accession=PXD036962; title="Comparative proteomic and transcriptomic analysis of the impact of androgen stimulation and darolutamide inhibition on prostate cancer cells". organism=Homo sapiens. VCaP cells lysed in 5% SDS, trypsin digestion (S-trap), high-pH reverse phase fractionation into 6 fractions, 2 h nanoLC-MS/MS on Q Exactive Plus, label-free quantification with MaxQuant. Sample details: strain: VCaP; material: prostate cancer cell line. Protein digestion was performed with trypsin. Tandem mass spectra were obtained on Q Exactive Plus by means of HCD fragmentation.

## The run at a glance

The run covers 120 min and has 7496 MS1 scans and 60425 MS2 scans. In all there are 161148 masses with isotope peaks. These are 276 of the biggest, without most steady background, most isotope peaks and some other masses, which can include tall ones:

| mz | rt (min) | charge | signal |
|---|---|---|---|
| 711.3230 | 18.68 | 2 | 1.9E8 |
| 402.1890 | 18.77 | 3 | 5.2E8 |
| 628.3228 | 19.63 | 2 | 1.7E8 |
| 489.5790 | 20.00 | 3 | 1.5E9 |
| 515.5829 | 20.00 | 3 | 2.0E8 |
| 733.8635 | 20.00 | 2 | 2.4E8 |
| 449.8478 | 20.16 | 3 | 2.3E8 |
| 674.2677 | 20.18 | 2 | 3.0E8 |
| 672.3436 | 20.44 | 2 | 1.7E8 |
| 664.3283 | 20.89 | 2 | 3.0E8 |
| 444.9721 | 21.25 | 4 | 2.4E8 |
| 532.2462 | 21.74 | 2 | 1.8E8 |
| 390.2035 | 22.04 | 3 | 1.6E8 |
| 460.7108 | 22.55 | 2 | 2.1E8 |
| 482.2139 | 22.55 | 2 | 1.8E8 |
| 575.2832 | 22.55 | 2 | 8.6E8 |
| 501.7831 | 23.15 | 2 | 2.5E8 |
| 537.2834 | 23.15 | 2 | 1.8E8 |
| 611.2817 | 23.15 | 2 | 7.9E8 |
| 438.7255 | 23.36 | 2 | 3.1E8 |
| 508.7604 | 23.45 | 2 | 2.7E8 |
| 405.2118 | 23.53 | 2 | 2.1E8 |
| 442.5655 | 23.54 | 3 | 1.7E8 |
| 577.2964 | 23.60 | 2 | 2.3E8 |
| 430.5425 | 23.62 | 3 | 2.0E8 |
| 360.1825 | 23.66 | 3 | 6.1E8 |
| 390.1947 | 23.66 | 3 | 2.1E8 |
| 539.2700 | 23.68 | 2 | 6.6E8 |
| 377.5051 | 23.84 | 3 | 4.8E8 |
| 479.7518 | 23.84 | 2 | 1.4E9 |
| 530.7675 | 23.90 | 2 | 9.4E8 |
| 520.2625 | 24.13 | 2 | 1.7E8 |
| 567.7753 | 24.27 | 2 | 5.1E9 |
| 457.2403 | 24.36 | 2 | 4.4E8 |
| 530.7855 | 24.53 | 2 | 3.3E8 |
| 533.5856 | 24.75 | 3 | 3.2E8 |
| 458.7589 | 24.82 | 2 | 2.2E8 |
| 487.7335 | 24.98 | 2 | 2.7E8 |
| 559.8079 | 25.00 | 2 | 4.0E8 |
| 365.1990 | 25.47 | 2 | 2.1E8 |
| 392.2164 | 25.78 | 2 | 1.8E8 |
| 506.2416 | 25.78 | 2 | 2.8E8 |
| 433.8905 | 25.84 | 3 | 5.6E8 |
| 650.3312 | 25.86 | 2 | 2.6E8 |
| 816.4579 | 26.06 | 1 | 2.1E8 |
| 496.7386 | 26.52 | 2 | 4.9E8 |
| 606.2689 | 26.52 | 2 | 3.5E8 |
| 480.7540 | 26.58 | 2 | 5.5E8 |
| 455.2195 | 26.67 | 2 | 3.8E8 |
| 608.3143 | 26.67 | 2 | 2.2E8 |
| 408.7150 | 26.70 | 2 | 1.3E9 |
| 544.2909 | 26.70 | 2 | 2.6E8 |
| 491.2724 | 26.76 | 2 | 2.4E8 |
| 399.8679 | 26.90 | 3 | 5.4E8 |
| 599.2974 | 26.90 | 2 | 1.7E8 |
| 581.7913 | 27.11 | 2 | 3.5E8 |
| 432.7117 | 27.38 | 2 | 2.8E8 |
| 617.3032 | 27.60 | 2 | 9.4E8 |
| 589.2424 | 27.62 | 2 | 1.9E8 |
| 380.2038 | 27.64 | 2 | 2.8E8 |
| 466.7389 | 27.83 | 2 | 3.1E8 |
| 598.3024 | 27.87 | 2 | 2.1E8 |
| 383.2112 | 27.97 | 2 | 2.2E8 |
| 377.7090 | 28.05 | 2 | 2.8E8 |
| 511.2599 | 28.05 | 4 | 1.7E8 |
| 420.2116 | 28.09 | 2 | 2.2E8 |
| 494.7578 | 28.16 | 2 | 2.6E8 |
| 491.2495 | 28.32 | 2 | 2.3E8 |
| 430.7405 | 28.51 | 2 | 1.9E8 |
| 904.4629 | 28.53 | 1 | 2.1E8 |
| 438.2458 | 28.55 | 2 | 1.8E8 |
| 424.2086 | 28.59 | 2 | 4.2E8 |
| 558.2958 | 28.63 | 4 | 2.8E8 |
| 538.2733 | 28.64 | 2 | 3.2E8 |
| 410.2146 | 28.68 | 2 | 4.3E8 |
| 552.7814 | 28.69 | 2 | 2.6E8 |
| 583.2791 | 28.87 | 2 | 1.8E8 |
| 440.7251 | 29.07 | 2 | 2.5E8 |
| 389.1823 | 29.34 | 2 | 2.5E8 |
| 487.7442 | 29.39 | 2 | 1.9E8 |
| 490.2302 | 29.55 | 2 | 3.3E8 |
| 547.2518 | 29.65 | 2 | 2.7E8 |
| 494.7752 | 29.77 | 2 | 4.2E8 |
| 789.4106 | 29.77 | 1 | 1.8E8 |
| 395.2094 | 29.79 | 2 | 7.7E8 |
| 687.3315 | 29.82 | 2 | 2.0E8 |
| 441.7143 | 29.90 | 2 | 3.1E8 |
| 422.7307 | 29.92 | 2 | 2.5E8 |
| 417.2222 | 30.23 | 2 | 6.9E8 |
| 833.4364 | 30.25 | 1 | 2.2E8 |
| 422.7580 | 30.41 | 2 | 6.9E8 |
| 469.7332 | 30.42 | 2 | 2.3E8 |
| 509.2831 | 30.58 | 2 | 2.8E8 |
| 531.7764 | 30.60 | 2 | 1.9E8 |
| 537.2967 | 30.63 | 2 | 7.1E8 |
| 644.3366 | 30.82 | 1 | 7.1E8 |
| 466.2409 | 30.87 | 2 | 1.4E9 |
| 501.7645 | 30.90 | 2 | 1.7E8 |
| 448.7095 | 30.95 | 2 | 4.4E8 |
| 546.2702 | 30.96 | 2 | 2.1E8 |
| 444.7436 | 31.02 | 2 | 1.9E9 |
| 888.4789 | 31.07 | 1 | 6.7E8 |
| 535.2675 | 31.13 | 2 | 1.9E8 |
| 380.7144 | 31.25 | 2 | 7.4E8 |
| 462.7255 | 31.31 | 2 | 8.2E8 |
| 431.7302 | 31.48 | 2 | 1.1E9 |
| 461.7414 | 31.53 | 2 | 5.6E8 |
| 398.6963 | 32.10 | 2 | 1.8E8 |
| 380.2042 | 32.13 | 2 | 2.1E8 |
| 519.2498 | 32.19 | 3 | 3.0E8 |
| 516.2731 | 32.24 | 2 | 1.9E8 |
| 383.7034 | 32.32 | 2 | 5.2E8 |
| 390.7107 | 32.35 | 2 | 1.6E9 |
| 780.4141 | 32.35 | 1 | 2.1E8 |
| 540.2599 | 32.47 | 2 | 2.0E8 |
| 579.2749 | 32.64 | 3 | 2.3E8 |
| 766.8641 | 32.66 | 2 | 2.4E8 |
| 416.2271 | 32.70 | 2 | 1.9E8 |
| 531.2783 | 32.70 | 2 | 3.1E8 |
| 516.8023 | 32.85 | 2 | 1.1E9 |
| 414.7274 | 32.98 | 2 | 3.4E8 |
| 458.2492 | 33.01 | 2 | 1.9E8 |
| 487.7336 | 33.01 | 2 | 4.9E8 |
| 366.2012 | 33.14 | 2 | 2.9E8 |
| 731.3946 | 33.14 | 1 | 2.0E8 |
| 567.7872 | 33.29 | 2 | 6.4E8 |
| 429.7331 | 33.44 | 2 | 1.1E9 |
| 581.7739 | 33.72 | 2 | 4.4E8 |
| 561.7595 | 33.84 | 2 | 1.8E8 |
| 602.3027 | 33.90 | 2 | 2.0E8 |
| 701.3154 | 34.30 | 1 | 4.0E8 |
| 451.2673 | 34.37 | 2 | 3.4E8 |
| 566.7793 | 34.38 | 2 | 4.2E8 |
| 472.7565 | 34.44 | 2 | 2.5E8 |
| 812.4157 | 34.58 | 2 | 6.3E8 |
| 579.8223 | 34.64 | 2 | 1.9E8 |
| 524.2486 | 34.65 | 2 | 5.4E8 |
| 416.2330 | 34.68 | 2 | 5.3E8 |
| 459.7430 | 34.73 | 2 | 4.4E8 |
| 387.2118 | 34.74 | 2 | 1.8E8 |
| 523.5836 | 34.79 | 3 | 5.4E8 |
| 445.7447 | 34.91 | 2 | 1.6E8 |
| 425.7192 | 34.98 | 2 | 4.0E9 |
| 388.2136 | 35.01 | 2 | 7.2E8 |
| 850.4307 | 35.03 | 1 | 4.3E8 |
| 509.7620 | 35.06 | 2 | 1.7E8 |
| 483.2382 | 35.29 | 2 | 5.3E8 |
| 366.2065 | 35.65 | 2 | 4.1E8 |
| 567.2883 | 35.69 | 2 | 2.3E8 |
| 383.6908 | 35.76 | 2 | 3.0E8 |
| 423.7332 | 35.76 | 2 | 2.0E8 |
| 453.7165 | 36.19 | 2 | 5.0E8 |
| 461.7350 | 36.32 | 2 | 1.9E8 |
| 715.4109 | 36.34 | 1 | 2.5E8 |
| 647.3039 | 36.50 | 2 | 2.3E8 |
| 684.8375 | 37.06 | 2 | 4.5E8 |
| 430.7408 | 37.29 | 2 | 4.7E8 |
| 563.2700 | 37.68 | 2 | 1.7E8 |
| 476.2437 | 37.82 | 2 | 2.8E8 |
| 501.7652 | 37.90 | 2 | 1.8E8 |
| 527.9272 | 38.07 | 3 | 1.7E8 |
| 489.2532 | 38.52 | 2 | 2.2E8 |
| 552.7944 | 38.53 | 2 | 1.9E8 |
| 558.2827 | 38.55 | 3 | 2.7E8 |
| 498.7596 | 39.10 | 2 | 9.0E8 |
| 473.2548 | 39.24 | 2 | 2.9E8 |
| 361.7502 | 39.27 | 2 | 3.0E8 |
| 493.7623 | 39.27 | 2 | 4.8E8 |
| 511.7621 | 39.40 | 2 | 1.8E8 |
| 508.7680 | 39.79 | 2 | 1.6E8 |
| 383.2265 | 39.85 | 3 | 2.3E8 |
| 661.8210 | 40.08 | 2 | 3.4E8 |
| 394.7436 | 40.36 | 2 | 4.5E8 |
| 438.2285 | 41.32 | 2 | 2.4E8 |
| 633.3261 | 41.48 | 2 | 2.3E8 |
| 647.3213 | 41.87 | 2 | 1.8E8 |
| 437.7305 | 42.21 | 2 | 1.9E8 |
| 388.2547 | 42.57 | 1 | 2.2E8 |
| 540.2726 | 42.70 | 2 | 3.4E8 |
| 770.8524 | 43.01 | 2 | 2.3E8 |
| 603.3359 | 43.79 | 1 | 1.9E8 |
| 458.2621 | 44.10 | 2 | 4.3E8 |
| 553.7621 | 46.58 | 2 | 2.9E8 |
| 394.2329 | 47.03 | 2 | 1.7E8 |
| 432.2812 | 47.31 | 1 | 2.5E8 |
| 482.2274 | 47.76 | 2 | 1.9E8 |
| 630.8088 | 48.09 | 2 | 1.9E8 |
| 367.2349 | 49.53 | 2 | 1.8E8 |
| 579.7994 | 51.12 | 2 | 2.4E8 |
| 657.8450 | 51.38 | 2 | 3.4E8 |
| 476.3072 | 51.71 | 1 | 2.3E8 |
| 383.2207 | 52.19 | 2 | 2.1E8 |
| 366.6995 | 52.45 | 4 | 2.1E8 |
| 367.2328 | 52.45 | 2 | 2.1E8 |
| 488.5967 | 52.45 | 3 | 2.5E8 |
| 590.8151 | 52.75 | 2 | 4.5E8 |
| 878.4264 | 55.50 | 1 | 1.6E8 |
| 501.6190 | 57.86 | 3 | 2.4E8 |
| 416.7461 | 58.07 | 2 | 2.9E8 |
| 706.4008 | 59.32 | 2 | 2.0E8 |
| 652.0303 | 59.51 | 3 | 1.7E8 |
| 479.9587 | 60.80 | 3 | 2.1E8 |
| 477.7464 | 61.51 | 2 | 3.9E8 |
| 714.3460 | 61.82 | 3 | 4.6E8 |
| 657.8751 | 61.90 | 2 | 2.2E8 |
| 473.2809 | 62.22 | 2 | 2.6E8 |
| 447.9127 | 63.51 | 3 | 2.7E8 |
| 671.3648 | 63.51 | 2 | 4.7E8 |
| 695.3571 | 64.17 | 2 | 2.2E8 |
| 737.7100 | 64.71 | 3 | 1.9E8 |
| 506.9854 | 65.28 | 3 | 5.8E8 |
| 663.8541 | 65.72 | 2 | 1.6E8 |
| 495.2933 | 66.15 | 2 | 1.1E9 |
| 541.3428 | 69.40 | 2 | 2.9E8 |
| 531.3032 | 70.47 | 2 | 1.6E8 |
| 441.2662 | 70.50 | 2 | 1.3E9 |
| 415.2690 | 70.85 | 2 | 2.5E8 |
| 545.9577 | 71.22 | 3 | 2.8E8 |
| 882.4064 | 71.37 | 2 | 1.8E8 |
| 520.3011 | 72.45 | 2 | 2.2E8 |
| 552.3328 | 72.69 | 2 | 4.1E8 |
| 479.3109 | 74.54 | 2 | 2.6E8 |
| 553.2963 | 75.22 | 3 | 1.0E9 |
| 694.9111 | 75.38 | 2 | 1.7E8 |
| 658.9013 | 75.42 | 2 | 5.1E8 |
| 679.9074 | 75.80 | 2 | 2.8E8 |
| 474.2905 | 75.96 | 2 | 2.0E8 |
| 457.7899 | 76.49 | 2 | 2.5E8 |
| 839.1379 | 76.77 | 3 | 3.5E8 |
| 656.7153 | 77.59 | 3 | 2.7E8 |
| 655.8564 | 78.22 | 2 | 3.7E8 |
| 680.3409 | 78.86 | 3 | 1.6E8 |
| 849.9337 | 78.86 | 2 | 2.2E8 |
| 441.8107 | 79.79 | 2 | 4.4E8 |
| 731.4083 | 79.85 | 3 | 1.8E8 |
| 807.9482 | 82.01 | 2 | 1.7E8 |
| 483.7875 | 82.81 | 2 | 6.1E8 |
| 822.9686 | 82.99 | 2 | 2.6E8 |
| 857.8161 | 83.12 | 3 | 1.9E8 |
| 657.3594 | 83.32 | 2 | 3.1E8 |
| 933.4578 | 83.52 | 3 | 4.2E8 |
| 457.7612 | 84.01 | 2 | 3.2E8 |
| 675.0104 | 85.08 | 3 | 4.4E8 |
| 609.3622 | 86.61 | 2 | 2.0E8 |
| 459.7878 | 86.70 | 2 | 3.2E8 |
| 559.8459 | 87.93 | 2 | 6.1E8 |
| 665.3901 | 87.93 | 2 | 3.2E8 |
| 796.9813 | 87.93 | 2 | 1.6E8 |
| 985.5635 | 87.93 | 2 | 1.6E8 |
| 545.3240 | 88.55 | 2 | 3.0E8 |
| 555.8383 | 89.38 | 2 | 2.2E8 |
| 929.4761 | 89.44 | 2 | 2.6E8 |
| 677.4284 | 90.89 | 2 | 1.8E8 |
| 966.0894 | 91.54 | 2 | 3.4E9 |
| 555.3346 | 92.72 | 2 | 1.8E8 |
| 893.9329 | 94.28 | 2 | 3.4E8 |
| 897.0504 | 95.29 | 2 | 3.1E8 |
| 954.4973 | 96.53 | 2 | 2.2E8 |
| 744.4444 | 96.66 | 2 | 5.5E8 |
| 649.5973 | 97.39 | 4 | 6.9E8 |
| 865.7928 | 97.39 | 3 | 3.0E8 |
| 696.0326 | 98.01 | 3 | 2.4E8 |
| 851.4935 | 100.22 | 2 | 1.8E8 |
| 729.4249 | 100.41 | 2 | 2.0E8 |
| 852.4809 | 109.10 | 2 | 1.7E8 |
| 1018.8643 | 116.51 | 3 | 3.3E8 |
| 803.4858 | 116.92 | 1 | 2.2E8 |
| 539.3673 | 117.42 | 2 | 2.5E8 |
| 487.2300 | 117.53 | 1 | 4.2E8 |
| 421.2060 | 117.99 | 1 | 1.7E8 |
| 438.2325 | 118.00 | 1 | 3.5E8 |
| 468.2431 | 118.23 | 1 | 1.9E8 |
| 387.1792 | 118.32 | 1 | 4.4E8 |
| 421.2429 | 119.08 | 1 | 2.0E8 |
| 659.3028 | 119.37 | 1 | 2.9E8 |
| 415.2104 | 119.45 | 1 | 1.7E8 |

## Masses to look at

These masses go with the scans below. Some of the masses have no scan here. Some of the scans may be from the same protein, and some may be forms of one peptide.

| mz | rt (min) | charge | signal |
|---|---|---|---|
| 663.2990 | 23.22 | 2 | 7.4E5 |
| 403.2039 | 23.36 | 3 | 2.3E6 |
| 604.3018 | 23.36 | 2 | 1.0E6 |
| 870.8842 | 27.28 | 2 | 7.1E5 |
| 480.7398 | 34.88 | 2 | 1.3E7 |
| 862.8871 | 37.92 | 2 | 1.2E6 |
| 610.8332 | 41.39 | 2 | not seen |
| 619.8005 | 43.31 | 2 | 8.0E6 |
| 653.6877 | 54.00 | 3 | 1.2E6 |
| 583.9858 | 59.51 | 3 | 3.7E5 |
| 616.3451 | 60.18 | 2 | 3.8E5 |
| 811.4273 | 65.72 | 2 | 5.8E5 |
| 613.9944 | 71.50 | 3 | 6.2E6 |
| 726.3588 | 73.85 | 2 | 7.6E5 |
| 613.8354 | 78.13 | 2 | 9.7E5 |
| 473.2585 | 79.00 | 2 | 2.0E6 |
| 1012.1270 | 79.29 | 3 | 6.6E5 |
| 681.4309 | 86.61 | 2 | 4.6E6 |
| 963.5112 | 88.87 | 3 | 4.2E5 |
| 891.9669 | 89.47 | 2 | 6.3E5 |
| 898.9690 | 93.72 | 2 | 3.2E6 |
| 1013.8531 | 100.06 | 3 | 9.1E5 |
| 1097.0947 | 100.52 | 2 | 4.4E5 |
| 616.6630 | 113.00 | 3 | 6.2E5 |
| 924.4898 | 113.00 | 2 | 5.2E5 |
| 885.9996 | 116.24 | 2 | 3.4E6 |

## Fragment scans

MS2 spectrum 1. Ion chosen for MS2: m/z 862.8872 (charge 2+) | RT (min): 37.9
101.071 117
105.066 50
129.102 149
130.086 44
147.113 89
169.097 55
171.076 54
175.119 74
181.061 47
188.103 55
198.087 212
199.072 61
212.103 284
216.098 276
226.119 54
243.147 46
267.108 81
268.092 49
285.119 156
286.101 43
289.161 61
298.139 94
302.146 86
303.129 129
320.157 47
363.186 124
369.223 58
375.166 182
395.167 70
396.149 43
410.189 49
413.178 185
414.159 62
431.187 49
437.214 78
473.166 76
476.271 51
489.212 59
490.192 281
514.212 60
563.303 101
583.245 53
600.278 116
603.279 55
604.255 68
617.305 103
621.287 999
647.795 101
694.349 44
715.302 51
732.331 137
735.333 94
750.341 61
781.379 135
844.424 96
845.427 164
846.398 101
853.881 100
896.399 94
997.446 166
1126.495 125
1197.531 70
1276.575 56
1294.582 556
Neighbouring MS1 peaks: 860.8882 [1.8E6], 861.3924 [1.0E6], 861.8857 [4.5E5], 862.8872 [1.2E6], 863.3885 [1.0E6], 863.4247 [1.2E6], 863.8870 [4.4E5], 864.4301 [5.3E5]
Peptide call: QSSQPAETDSMSLSEK (confidence 99%)
Annotation: y12 1294.582, b2 216.098, b2-H2O 198.087, b4-H2O 413.178, y9 997.446, b3-H2O 285.119, y1-H2O 129.102, y7 781.379, b3 303.129, y10 1126.495, y3 363.186, a1 101.071, y5 563.303, y12++ 647.795, parent-H2O++ 853.881, int(PAE) 298.139, y8 896.399, y1 147.113, y11 1197.531, b4-NH3 414.159, b2-NH3 199.072, int(PAETD) 514.212, y12-H2O 1276.575, int(PA) 169.097, a2 188.103, int(QP) 226.119, y4 476.271, b4 431.187, y1-NH3 130.086, y6 694.349, b3-NH3 286.101

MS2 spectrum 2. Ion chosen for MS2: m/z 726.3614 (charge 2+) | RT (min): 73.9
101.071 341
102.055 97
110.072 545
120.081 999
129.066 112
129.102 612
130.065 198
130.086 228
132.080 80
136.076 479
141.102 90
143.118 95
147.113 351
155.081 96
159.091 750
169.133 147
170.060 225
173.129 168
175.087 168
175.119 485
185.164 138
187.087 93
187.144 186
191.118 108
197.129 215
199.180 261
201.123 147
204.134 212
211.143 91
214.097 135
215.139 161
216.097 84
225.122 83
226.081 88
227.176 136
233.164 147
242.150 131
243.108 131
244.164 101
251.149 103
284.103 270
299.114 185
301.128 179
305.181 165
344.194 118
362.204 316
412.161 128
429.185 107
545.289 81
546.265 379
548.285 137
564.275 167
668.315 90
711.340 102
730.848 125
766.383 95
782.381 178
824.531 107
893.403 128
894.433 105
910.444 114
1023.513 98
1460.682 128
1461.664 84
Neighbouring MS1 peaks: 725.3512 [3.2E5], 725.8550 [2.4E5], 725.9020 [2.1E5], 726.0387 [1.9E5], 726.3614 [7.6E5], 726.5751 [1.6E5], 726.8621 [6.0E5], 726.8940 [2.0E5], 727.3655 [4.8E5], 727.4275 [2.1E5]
Peptide call: WNQLQAFW[Oxidation]GTGK (confidence 75%)
Annotation: imm. F 120.081, imm. W 159.091, y1-H2O 129.102, y5-H2O 546.265, y1 147.113, imm. Q 101.071, y4 362.204, b2-NH3 284.103, y1-NH3 130.086, y2 204.134, b2 301.128, y7 782.381, y5 564.275, y3 305.181, y8-NH3 893.403, b3-NH3 412.161, y4-H2O 344.194, y8 910.444, b3 429.185, y6 711.340, y9 1023.513, int(GTG) 216.097

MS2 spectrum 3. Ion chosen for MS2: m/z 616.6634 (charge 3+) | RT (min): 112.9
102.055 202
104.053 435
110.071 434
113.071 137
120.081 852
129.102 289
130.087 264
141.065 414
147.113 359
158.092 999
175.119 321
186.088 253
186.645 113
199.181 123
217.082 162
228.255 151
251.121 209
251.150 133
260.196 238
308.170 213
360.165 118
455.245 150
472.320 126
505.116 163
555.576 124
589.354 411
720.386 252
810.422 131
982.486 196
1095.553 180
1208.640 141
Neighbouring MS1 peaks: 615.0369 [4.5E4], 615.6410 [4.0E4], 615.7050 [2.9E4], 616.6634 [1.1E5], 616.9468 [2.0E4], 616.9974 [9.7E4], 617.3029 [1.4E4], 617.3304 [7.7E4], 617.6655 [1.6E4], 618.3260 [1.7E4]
Peptide call: NAFGLHLIDFMSEILK (confidence 90%)
Annotation: a2 158.092, imm. F 120.081, imm. M 104.053, imm. H 110.071, y5 589.354, y1 147.113, y1-H2O 129.102, y1-NH3 130.087, b2 186.088, y6 720.386, y2 260.196, int(GLH) 308.170, imm. E 102.055, y8 982.486, int(SE) 217.082, y10 1208.640, int(LH) 251.150

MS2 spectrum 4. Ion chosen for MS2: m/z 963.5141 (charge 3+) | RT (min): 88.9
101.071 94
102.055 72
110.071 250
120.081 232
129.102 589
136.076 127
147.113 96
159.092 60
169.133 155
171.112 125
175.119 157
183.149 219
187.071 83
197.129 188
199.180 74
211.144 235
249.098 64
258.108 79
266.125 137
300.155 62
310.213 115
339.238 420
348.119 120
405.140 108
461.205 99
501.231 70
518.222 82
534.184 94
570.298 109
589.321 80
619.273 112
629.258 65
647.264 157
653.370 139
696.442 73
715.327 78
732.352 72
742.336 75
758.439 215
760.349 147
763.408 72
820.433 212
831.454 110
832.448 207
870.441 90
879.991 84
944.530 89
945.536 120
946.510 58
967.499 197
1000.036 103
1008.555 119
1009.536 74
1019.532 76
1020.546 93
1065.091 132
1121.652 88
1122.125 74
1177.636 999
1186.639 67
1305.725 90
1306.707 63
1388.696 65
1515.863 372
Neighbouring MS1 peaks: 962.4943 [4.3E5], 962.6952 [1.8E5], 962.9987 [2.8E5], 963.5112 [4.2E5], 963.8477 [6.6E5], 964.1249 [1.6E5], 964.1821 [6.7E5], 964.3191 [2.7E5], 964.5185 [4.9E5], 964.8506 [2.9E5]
Peptide call: IGEW[Dioxidation]ELIQESGVPLKPLFGPGYTGIR (confidence 90%)
Annotation: y11 1177.636, int(PLK) 339.238, y14 1515.863, int(PL) 211.144, imm. F 120.081, int(PL-CO) 183.149, y14++ 758.439, y8 820.433, y9 967.499, int(VP) 197.129, y1 175.119, b5 647.264, int(VP-CO) 169.133, b6 760.349, y12++ 653.370, y20++ 1065.091, imm. Y 136.076, b2 171.112, int(EW[Dioxidation]) 348.119, y19++ 1008.555, int(VPL) 310.213, a5 619.273, int(GEW[Dioxidation]) 405.140, y19-NH3++ 1000.036, int(W[Dioxidation]EL) 461.205, int(GEW[Dioxidation]E) 534.184, imm. Q 101.071, y12 1305.725, y18++ 944.530, y17++ 879.991, int(GE) 187.071, b4 518.222, y11++ 589.321, int(QE) 258.108, b6-H2O 742.336, int(PLKPLF) 696.442, imm. E 102.055, y7 763.408, a6 732.352, b5-H2O 629.258, b3 300.155, imm. W 159.092

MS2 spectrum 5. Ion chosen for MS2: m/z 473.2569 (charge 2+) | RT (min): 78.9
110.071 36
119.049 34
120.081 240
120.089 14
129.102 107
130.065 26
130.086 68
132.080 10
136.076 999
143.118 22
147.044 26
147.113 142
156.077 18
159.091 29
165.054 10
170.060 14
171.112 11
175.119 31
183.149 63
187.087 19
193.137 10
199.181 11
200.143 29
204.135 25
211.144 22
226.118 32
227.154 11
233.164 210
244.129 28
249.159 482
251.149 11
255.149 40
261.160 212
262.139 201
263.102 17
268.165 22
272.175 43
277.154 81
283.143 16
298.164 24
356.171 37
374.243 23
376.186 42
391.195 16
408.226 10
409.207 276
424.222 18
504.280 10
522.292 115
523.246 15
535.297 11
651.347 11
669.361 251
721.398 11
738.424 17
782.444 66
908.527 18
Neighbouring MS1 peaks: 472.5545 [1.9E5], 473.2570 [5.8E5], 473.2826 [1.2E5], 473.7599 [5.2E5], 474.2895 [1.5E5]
Peptide call: YLFLFDK (confidence 99%)
Annotation: imm. Y 136.076, a2 249.159, y3 409.207, y5 669.361, imm. F 120.081, int(LF) 261.160, int(LF-CO) 233.164, y2 262.139, y1 147.113, y4 522.292, y1-H2O 129.102, b2 277.154, y1-NH3 130.086, y6 782.444, int(LFD) 376.186, y2-H2O 244.129, int(LFL) 374.243, b3 424.222, int(FD) 263.102, y3-H2O 391.195, y5-H2O 651.347, y4-H2O 504.280, int(FLF) 408.226

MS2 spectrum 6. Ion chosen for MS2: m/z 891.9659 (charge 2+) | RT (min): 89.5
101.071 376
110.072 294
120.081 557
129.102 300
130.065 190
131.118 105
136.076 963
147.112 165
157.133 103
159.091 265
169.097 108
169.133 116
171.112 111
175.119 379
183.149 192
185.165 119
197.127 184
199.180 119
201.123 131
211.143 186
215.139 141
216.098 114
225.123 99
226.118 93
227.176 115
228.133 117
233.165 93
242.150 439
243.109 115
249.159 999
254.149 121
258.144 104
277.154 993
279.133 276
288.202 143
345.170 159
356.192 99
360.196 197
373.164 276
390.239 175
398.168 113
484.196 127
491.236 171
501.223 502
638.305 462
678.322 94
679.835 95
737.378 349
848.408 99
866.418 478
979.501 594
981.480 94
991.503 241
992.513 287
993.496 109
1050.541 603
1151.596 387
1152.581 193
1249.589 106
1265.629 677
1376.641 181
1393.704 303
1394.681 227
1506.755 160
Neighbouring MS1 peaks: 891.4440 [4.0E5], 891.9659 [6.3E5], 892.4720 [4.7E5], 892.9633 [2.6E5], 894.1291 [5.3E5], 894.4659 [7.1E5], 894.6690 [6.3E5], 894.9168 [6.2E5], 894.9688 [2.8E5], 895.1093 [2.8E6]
Peptide call: YLLQNTALEVFMANR (confidence 99%)
Annotation: a2 249.159, b2 277.154, imm. Y 136.076, y11 1265.629, y9 1050.541, y8 979.501, imm. F 120.081, y7 866.418, y5 638.305, int(LQ) 242.150, y10 1151.596, y1 175.119, imm. Q 101.071, y6 737.378, y12 1393.704, y3 360.196, y12-NH3 1376.641, b3 390.239, y4 491.236, y13 1506.755, int(LL-CO) 199.180, int(LL) 227.176, int(QN) 243.109, int(NT) 216.098, y7-H2O 848.408, int(LQN) 356.192

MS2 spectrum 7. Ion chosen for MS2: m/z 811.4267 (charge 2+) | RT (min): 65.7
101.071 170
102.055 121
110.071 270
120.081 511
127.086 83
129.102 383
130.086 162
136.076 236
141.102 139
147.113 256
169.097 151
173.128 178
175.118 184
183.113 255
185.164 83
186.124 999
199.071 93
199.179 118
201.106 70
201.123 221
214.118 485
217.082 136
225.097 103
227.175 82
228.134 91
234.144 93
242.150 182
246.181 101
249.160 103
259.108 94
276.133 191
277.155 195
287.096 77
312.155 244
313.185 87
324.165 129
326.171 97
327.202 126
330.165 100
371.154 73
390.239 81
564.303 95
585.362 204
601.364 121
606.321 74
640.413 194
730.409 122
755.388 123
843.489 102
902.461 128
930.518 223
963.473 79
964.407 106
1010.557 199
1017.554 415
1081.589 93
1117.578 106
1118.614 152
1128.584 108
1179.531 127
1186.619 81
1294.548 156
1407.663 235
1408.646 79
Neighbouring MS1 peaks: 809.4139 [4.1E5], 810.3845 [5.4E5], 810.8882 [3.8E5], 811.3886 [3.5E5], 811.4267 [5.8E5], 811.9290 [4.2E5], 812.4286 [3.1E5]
Peptide call: ISEFQSSIENLQVK (confidence 99%)
Annotation: imm. F 120.081, y9 1017.554, y1-H2O 129.102, y1 147.113, b2-H2O 183.113, b3-H2O 312.155, y8 930.518, b2 201.123, a2 173.128, imm. Q 101.071, y1-NH3 130.086, y6 730.409, imm. E 102.055, y5 601.364, y10-NH3 1128.584, y7 843.489, y2 246.181, b3 330.165, y10-H2O++ 564.303

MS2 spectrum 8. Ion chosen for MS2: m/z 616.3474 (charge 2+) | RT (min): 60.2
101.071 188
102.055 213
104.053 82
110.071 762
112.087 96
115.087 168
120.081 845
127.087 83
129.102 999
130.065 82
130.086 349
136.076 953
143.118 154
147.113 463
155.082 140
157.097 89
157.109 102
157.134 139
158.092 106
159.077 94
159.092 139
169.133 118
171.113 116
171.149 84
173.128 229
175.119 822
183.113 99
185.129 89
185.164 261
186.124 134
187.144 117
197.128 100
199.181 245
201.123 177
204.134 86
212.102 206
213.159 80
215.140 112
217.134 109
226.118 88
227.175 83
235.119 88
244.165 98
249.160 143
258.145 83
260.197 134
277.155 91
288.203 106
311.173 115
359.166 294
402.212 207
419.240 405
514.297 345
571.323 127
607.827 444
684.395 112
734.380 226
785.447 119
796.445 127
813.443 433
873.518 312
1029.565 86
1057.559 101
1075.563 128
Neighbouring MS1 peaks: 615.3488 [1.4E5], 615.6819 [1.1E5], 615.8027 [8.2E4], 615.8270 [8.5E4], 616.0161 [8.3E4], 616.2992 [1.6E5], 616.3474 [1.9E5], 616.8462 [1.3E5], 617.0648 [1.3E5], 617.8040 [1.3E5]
Peptide call: RSDVLLEPFR (confidence 99%)
Annotation: imm. F 120.081, y1 175.119, parent-NH3++ 607.827, b7 813.443, y3 419.240, y7 873.518, b3 359.166, imm. E 102.055, y3-NH3 402.212, y9 1075.563, b5 571.323, a7 785.447, b6 684.395, y1-NH3 158.092, y1-H2O 157.109, b9 1057.559, imm. R-NH3 112.087, b5-H2O++ 277.155, a9 1029.565

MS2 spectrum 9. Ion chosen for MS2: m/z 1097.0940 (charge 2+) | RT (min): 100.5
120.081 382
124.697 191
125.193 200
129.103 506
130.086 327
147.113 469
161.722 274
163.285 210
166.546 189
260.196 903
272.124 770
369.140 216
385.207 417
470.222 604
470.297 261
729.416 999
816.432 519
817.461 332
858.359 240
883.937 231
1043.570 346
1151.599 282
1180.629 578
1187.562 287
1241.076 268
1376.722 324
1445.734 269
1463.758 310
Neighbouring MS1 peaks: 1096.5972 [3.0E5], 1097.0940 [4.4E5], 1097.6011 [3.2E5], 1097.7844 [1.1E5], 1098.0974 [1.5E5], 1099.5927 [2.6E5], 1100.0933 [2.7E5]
Peptide call: DGVLLC[Carbamidomethyl]QLLHNLSPGSIDLK at M+1 (confidence 90%)
Annotation: y7 729.416, y2 260.196, b3 272.124, int(PGSID) 470.222, y11 1180.629, y1-H2O 129.103, y1 147.113, b4 385.207, y10 1043.570, y1-NH3 130.086, b12 1376.722, b13 1463.758, y4-H2O 470.297

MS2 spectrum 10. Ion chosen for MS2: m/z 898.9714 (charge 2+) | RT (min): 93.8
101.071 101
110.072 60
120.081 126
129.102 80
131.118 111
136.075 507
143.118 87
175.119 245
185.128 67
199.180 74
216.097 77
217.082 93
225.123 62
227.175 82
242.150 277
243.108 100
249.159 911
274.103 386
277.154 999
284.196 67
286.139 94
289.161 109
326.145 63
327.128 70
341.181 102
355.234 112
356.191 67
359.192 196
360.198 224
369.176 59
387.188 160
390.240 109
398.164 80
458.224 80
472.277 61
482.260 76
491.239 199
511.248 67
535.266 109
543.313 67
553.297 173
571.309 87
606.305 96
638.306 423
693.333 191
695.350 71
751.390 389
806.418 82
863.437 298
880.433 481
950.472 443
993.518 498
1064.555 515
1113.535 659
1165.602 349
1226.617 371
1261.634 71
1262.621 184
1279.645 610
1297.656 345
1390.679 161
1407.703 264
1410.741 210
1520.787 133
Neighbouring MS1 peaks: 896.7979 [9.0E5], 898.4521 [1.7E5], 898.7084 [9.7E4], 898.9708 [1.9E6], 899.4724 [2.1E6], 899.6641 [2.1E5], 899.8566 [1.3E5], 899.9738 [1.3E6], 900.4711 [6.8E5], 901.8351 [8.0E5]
Peptide call: YLLQNTALEIFMANR (confidence 90%)
Annotation: b2 277.154, a2 249.159, y11 1279.645, y9 1064.555, imm. Y 136.075, y8 993.518, y7 880.433, y5 638.306, y6 751.390, y10 1165.602, int(LQ) 242.150, y12 1407.703, y1 175.119, y3 360.198, y4 491.239, y11-NH3 1262.621, y12-NH3 1390.679, y13 1520.787, imm. F 120.081, int(LLQ) 355.234, y2 289.161, b3 390.240, imm. Q 101.071, int(QN) 243.108, int(LL) 227.175, int(NT) 216.097, int(LL-CO) 199.180, y12-H2O++ 695.350, y11-H2O 1261.634, int(AL) 185.128, int(LQN) 356.191

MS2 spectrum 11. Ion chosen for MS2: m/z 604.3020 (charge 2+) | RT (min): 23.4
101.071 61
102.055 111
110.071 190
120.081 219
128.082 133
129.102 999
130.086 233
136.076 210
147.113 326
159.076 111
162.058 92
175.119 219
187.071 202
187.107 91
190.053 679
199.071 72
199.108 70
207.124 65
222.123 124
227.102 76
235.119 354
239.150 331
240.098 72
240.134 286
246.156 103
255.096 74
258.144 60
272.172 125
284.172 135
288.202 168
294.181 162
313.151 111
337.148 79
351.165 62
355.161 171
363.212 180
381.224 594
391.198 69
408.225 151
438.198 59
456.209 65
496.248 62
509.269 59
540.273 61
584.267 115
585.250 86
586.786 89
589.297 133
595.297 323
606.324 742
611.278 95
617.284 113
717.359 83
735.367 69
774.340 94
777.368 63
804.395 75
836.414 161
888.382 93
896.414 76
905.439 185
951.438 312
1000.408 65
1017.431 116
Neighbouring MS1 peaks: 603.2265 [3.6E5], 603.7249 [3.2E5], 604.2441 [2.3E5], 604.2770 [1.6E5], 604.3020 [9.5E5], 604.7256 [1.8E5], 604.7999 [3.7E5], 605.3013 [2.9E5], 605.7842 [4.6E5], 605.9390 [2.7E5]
Peptide call: QKDTEPTNFK (confidence 99%)
Annotation: y1-H2O 129.102, y5 606.324, b2-H2O 239.150, y1 147.113, parent-H2O++ 595.297, y8 951.438, b2-NH3 240.134, y1-NH3 130.086, imm. F 120.081, b3-NH3 355.161, y2 294.181, y7 836.414, y3 408.225, y5-NH3 589.297, b5-H2O 584.267, int(PTN) 313.151, imm. E 102.055, b5-NH3 585.250, y6-H2O 717.359, b8-H2O 896.414, y6 735.367, y3-NH3 391.198, b4-NH3 456.209, y9++ 540.273, a1 101.071, y4 509.269

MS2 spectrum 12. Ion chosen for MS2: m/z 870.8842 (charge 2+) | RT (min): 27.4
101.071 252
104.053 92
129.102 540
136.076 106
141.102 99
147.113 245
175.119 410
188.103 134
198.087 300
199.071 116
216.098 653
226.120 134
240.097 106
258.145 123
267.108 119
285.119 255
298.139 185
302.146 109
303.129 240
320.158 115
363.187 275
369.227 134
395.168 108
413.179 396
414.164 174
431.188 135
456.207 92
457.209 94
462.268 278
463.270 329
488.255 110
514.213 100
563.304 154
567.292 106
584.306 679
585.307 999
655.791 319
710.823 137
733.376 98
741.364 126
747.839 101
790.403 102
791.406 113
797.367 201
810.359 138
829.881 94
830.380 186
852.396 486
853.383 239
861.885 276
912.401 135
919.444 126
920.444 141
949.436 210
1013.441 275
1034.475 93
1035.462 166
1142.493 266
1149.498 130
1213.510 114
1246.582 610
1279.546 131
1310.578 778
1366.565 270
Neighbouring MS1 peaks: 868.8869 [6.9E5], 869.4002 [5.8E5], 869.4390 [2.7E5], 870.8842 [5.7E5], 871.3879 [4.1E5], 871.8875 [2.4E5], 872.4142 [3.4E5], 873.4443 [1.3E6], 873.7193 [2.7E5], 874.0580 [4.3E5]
Relative to scan 1, this peptide measures about 15.99 Da heavier. The peaks in common include scan 1's b2, b3, b4, y1, y3 and y5. Moved by the same mass: that scan's y7 to 797.367, y8 to 912.401, y9 to 1013.441, y10 to 1142.493, y11 to 1213.510.
Peptide call: QSSQPAETDSM[Oxidation]SLSEK (confidence 99%)
Annotation: y12 1310.578, b2 216.098, y12-CH4SO 1246.582, y1-H2O 129.102, b4-H2O 413.179, y12++ 655.791, b2-H2O 198.087, parent-H2O++ 861.885, y9 1013.441, y3 363.187, y10 1142.493, b3-H2O 285.119, a1 101.071, y1 147.113, b3 303.129, y7 797.367, int(PAE) 298.139, b4-NH3 414.164, y5 563.304, y13-H2O++ 710.823, y8 912.401, b4 431.188, a2 188.103, int(QP) 226.120, y2-H2O 258.145, b2-NH3 199.071, y11 1213.510, int(PAETD) 514.213, y7-CH4SO 733.376, imm. M 104.053

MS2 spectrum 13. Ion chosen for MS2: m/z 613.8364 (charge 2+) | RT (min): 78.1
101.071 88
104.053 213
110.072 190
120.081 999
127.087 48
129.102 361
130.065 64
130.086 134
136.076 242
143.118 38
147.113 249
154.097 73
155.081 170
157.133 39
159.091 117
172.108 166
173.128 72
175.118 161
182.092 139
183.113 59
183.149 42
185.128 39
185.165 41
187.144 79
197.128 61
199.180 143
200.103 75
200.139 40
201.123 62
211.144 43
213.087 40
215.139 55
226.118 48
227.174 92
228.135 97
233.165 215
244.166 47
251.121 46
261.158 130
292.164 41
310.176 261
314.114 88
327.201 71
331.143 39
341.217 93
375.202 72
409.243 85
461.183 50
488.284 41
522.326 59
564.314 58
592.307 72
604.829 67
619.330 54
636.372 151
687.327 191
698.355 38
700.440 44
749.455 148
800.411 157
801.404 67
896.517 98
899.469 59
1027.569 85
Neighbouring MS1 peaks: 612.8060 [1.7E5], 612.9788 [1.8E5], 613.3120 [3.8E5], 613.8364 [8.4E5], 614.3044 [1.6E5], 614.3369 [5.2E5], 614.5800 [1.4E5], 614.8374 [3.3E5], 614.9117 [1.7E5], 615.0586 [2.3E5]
Peptide call: QAMFLNLVYK (confidence 99%)
Annotation: imm. F 120.081, y1-H2O 129.102, y2 310.176, y1 147.113, imm. Y 136.076, int(FL-CO) 233.165, imm. M 104.053, b6-H2O 687.327, a2 172.108, b7-H2O 800.411, y5 636.372, y6 749.455, b2-H2O 182.092, y1-NH3 130.086, int(FL) 261.158, y7 896.517, int(LN) 228.135, int(LNL) 341.217, b3-NH3 314.114, a1 101.071, y8 1027.569, y3 409.243, b2 200.103, int(FLN) 375.202, int(NLV) 327.201, b7-NH3 801.404, parent-H2O++ 604.829, y4 522.326, b8-H2O 899.469, b4-NH3 461.183, y2-H2O 292.164, int(FLNL) 488.284, int(LN-CO) 200.139, b3 331.143

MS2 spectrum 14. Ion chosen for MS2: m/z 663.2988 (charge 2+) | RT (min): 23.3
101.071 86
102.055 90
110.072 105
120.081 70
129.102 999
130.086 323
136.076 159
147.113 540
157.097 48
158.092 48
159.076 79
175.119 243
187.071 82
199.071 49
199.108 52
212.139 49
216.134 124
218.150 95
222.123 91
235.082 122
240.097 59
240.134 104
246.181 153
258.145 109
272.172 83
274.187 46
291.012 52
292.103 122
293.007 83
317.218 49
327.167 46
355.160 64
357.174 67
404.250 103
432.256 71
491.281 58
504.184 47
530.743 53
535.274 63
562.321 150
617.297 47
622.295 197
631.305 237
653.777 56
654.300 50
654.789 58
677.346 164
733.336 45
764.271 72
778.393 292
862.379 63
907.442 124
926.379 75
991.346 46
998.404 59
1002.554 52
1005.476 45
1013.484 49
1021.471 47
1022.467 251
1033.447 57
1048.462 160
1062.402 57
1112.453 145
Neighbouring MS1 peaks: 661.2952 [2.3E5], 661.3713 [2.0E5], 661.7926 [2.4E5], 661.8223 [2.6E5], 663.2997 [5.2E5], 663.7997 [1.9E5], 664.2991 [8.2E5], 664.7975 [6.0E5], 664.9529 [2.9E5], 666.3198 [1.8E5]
Peptide call: [Formyl]-KM[Oxidation]DETDASSAVK (confidence 90%)
Annotation: a1 129.102, y1 147.113, y1-NH3 130.086, y8 778.393, y10 1022.467, y7 677.346, y2 246.181, y6 562.321, y9 907.442, int(SAV) 258.145, b2-CH4SO 240.134, y4 404.250, imm. E 102.055, int(DA) 187.071, int(AS) 159.076, b6 764.271, b3-CH4SO 355.160, parent-NH3++ 654.789, y5 491.281, b10-H2O 1062.402, y3 317.218, b1 157.097

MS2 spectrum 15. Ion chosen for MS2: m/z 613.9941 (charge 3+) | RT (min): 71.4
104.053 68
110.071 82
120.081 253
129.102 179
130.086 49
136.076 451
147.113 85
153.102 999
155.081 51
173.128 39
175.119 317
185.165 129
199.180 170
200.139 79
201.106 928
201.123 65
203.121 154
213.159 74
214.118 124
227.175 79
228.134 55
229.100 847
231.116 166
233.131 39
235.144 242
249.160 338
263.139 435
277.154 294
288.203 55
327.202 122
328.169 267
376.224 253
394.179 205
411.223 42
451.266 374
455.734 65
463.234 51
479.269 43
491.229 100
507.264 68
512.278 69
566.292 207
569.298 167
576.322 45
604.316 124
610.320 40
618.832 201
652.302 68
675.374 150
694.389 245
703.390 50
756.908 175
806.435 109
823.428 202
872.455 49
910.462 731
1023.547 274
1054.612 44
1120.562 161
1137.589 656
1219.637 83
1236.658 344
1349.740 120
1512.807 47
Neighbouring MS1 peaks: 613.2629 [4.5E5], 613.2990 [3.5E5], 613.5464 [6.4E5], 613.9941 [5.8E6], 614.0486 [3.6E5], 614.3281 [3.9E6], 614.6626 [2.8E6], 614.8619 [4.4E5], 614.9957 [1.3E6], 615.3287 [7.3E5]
Peptide call: PMVYLVNLSEKDYIR (confidence 99%)
Annotation: a2 201.106, b2 229.100, y7 910.462, y9 1137.589, imm. Y 136.076, int(VY) 263.139, y3 451.266, y10 1236.658, int(YL-CO) 249.160, y1 175.119, int(YL) 277.154, y8 1023.547, b3 328.169, int(VYL) 376.224, y5 694.389, int(VY-CO) 235.144, y4 566.292, int(MVY) 394.179, y6 823.428, y10++ 618.832, y12++ 756.908, y9++ 569.298, int(MV) 231.116, y9-NH3 1120.562, int(MV-CO) 203.121, y11++ 675.374, int(LV-CO) 185.165, int(VN) 214.118, b5 604.316, int(LVN) 327.202, y11 1349.740, y13++ 806.435, b4 491.229, y10-NH3 1219.637, int(NL-CO) 200.139, int(LV) 213.159, y8++ 512.278, imm. M 104.053, int(MVYL) 507.264, y7++ 455.734, int(LS) 201.123, y2 288.203, int(NL) 228.134, a4 463.234, b6 703.390, y12 1512.807, a5 576.322, y10-NH3++ 610.320, int(LS-CO) 173.128

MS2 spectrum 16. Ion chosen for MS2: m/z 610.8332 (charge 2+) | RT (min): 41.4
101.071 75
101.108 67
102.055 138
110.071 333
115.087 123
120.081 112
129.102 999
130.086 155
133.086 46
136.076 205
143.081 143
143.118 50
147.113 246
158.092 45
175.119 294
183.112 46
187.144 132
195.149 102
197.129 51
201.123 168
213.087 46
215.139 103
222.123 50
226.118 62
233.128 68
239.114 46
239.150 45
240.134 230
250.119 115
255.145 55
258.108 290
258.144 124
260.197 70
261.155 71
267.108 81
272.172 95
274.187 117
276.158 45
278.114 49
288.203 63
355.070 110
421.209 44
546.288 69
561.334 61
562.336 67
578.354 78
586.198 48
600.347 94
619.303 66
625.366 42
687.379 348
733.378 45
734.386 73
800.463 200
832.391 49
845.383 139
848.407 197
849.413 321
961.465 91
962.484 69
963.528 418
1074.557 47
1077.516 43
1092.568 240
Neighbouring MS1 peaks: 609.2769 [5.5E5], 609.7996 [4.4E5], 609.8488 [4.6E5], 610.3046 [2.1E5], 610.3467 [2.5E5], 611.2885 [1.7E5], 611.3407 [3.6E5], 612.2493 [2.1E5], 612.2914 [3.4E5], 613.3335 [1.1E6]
Peptide call: KEYLSSLQPR (confidence 99%)
Annotation: y8 963.528, y6 687.379, y1 175.119, y9 1092.568, b2-H2O 240.134, imm. Y 136.076, y7 800.463, imm. E 102.055, b2 258.144, y2 272.172, y5 600.347, imm. Q 101.071, a1 101.108, y2-NH3 255.145, y9-H2O 1074.557, y1-NH3 158.092, b3 421.209

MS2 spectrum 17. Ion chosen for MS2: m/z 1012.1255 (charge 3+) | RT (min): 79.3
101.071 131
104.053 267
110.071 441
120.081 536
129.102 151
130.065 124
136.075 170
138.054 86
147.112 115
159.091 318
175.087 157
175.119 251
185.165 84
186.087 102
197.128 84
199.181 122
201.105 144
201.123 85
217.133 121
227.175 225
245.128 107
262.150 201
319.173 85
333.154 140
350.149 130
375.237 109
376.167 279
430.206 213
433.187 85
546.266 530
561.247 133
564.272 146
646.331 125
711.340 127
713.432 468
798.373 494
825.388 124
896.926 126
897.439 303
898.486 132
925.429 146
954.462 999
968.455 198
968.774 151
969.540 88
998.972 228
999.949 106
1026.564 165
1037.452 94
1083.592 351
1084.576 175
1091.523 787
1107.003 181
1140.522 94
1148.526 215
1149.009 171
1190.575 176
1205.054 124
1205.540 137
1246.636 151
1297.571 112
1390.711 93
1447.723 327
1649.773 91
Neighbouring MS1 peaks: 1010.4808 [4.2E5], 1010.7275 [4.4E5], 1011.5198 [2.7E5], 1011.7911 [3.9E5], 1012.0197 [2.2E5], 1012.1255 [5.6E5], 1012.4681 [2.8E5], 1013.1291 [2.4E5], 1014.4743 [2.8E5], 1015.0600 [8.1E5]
Peptide call: MPFGQLM[Oxidation]SEFGGSGTGGWVHGVSFSASGSR at M+1 (confidence 99%)
Annotation: y10 954.462, y11 1091.523, imm. F 120.081, y11++ 546.266, y8 798.373, imm. H 110.071, imm. W 159.091, y9 897.439, b3 376.167, imm. M 104.053, y1 175.119, y21++ 998.972, int(PFGQ) 430.206, y2 262.150, y23++ 1107.003, y12 1190.575, y6 564.272, y20++ 925.429, a2 201.105, int(FGQ) 333.154, b5 561.247, imm. Q 101.071, y7 711.340, y19++ 896.926, y2-NH3 245.128, int(GQ) 186.087, b9 1037.452, b4 433.187, y3 319.173

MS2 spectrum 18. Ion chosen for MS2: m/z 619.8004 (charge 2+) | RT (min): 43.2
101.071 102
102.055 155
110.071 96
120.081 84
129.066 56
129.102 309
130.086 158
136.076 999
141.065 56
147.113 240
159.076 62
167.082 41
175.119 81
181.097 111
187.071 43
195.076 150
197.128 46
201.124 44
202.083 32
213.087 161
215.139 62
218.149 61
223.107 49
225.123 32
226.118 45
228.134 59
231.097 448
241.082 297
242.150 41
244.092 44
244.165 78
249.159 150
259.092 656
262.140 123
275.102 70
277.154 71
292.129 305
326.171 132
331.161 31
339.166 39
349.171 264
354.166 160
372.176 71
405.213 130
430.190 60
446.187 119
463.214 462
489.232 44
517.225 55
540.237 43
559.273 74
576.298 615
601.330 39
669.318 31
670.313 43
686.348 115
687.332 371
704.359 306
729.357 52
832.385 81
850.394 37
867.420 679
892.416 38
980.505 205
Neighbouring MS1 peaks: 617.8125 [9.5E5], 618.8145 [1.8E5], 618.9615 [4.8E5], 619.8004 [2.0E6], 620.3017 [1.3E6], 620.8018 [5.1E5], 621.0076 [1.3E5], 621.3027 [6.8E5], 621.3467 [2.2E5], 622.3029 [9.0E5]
Peptide call: EEIYQLNSDK (confidence 99%)
Annotation: imm. Y 136.076, y7 867.420, b2 259.092, y5 576.298, y4 463.214, a2 231.097, y6-NH3 687.332, y1-H2O 129.102, y6 704.359, int(YQ) 292.129, b2-H2O 241.082, y3 349.171, y1 147.113, y8 980.505, b3-H2O 354.166, y1-NH3 130.086, a1 102.055, int(IY-CO) 249.159, int(IYQ) 405.213, y2 262.140, y4-NH3 446.187, y6-H2O 686.348, imm. Q 101.071, y5-NH3 559.273, b3 372.176, int(IY) 277.154, int(LNSD) 430.190, int(LN) 228.134, b4-H2O 517.225, int(QL) 242.150, y7-NH3 850.394, int(NS) 202.083, y3-H2O 331.161

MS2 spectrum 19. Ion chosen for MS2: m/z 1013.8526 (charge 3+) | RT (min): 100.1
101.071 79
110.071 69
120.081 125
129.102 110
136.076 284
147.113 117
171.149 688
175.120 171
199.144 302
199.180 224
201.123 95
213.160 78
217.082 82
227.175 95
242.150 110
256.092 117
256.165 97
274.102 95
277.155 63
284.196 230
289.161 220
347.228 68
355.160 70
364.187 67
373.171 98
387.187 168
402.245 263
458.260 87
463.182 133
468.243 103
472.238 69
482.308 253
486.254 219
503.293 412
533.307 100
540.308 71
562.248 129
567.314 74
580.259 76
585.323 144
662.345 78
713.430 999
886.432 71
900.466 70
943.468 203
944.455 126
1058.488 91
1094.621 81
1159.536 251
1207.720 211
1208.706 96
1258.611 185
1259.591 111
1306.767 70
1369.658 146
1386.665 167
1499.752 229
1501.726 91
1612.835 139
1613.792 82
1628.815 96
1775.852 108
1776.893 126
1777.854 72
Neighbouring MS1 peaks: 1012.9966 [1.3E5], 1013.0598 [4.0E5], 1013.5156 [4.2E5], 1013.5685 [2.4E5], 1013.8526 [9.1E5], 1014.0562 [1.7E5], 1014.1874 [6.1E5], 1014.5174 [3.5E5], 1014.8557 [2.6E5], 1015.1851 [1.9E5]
Peptide call: VVGSELVDTYTVYIIQVTDGSHEWTVK at M+1 (confidence 90%)
Annotation: a2 171.149, b2 199.144, imm. Y 136.076, y10 1159.536, y13 1499.752, y8 943.468, y11 1258.611, int(GSEL) 387.187, y12 1386.665, b6 585.323, y14 1612.835, y1 147.113, int(GSE-H2O) 256.092, y1-H2O 129.102, y4 533.307, int(VGSE) 373.171, b3 256.165, int(GSE) 274.102, y9 1058.488, imm. Q 101.071, y5 662.345, b6-H2O 567.314, y7 886.432, b9 900.466, b5 472.238, imm. H 110.071, y3 347.228, int(YTV) 364.187

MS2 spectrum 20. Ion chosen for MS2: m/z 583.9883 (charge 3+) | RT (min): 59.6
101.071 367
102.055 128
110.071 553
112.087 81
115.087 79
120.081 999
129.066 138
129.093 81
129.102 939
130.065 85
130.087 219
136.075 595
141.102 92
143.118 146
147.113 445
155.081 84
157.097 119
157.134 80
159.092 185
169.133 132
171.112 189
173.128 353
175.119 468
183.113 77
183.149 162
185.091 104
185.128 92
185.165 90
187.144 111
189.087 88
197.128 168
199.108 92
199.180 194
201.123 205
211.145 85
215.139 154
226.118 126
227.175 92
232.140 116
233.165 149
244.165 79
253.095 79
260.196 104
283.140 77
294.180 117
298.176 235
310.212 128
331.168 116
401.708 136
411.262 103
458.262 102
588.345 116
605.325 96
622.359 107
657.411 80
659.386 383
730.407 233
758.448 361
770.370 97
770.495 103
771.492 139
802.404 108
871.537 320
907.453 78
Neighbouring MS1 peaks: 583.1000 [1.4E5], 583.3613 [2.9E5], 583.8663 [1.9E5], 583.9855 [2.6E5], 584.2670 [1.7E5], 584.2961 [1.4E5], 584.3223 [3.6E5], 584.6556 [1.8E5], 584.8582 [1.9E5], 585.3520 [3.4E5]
Compared with scan 7, this peptide measures about 128.10 Da heavier. Recurring here: scan 7's y1 and y6. Moved by the same mass: that scan's b3 to 458.262 (b4 here).
Peptide call: KISEFQSSIENLQVK (confidence 90%)
Annotation: imm. F 120.081, y1-H2O 129.102, y1 147.113, imm. Q 101.071, y6 730.407, y1-NH3 130.087, b7-H2O++ 401.708, imm. E 102.055, b14++ 802.404, b4 458.262, b5 605.325, y4++ 244.165, b8 907.453
Probable co-eluting peptide: SPILVATAVAAR (2+), giving y1 175.119, b2 185.091, b3 298.176, b4 411.262, y6 588.345, y7 659.386, y8 758.448, y9 871.537

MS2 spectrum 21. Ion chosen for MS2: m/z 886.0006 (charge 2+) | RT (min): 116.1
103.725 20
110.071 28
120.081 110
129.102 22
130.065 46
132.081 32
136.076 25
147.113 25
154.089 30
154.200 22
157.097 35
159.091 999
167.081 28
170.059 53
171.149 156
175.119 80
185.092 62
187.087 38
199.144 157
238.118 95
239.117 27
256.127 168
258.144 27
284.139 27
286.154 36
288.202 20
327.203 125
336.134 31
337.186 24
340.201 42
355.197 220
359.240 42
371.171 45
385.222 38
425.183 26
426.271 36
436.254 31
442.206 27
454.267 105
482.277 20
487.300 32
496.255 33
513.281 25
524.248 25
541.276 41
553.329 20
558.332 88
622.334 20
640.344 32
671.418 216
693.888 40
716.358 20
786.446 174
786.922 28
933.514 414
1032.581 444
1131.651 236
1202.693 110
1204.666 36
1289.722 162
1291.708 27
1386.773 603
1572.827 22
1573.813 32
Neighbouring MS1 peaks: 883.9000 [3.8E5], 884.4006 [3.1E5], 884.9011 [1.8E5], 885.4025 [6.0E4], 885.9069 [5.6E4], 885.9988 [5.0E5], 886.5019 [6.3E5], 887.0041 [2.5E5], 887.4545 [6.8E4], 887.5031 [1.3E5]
Peptide call: VVWPSAVVFDLAQALR (confidence 99%)
Annotation: imm. W 159.091, y13 1386.773, y9 1032.581, y8 933.514, y10 1131.651, int(PSAV) 355.197, y6 671.418, y7 786.446, int(PSA) 256.127, y12 1289.722, b2 199.144, a2 171.149, imm. F 120.081, y11 1202.693, int(PSAVV) 454.267, int(PSA-H2O) 238.118, y5 558.332, y1 175.119, int(PS) 185.092, int(WPS) 371.171, y3 359.240, y13++ 693.888, b3 385.222, int(VW) 286.154, int(PS-CO) 157.097, y4 487.300, b6 640.344, int(PS-H2O) 167.081, y14++ 786.922, int(SAV) 258.144, int(WP) 284.139, int(WPSA) 442.206, y2 288.202, b4 482.277, b6-H2O 622.334

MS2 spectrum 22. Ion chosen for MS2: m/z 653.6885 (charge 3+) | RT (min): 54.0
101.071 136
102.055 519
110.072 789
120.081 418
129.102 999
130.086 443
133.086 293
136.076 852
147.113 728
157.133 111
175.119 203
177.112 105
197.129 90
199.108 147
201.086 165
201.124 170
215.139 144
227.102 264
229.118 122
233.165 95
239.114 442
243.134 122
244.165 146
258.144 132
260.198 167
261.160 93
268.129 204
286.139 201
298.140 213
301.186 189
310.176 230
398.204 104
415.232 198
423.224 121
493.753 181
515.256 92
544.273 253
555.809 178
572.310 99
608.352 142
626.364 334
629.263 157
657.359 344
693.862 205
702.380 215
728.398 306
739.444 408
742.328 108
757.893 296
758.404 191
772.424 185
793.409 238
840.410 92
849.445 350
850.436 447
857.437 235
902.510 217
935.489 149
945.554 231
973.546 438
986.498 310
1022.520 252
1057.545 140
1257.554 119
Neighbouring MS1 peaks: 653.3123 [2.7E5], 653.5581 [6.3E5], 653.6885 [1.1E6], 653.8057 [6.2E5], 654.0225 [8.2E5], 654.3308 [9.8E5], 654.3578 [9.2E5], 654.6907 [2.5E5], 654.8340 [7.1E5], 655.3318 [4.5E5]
Peptide call: RVPATTLYAHFEQANIK (confidence 99%)
Annotation: y1-H2O 129.102, imm. Y 136.076, imm. H 110.072, y1 147.113, imm. E 102.055, b15++ 850.436, y1-NH3 130.086, b9 973.546, b2-NH3++ 120.081, b7 739.444, y7 849.445, b6 626.364, y8 986.498, b13++ 757.893, b14++ 793.409, a9 945.554, b8 902.510, y6 702.380, b12++ 693.862, y8++ 493.753, b10++ 555.809, y2 260.198, int(TL) 215.139, b6-H2O 608.352, y9 1057.545, imm. Q 101.071, int(VP) 197.129

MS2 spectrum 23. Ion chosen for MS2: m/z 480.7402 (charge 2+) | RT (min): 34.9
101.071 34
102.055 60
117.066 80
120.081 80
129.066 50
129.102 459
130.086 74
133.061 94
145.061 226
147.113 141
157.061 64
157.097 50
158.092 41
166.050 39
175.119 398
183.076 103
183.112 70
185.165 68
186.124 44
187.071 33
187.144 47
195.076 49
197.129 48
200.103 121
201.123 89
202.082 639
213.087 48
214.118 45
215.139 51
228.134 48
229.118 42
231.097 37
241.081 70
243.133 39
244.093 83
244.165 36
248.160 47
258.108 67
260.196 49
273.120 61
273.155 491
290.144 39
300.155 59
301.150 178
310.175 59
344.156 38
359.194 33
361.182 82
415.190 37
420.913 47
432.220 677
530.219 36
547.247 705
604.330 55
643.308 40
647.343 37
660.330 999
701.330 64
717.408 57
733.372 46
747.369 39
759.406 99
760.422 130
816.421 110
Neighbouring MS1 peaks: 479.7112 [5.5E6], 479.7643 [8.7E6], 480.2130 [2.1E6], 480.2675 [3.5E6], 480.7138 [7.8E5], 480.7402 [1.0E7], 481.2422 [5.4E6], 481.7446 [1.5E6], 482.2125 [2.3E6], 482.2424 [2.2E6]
Peptide call: SGGVLDAADR (confidence 99%)
Annotation: y6 660.330, y5 547.247, y4 432.220, b3 202.082, a4 273.155, int(GV-CO) 129.102, y1 175.119, b2 145.061, b4 301.150, y8 816.421, int(LD-CO) 201.123, y3 361.182, a2 117.066, int(DAA) 258.108, y2-NH3 273.120, int(LDA) 300.155, int(GV) 157.097, int(GGV) 214.118, int(LD) 229.118, y1-NH3 158.092, y6-NH3 643.308, y2 290.144, y3-NH3 344.156, y4-NH3 415.190, y5-NH3 530.219, int(DA) 187.071

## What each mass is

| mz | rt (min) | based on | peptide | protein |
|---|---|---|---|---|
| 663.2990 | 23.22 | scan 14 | [Formyl]-KM[Oxidation]DETDASSAVK | TARDBP |
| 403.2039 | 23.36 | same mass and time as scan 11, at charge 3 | QKDTEPTNFK | NCAPH |
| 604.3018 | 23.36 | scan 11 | QKDTEPTNFK | NCAPH |
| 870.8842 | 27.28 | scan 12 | QSSQPAETDSM[Oxidation]SLSEK | ZC3HC1 |
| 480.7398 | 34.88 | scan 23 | SGGVLDAADR | NUDT19 |
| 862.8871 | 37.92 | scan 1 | QSSQPAETDSMSLSEK | ZC3HC1 |
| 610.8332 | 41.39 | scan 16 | KEYLSSLQPR | THOC5 |
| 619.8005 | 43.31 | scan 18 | EEIYQLNSDK | AMACR |
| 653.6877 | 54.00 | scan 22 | RVPATTLYAHFEQANIK | NUP54 |
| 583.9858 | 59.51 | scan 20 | KISEFQSSIENLQVK | VAV2 |
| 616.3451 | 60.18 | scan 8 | RSDVLLEPFR | AMACR |
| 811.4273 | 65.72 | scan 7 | ISEFQSSIENLQVK | VAV2 |
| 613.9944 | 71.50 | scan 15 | PMVYLVNLSEKDYIR | OLA1 |
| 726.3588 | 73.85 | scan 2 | WNQLQAFW[Oxidation]GTGK (uncertain) | NUP54, if the peptide is right |
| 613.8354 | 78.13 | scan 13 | QAMFLNLVYK | CEBPZ |
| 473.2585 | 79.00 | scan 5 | YLFLFDK | VAV2 |
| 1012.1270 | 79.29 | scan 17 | MPFGQLM[Oxidation]SEFGGSGTGGWVHGVSFSASGSR at M+1 | ARPC1A |
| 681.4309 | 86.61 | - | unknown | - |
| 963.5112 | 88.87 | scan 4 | IGEW[Dioxidation]ELIQESGVPLKPLFGPGYTGIR | USP5 |
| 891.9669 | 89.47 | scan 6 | YLLQNTALEVFMANR | NBEA |
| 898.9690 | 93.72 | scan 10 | YLLQNTALEIFMANR | LRBA |
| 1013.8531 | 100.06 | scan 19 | VVGSELVDTYTVYIIQVTDGSHEWTVK at M+1 | NISCH |
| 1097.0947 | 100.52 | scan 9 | DGVLLC[Carbamidomethyl]QLLHNLSPGSIDLK at M+1 | VAV2 |
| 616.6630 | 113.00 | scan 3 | NAFGLHLIDFMSEILK | NCAPH |
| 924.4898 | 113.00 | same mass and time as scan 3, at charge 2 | NAFGLHLIDFMSEILK | NCAPH |
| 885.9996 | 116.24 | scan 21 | VVWPSAVVFDLAQALR | VAV2 |

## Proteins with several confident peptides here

- Scans 3 and 11: 2 peptides of Condensin complex subunit 2 (NCAPH, Q15003). These scans cover residues 127-152 of its 741 residues.
- Scans 5, 7, 9, 20 and 21: 5 peptides of Guanine nucleotide exchange factor VAV2 (VAV2, P52735). These scans cover residues 23-58, 385-399 and 426-432 of its 878 residues.
- Scans 8 and 18: 2 peptides of Alpha-methylacyl-CoA racemase (AMACR, Q9UHK6). These scans cover residues 72-81 and 362-371 of its 382 residues.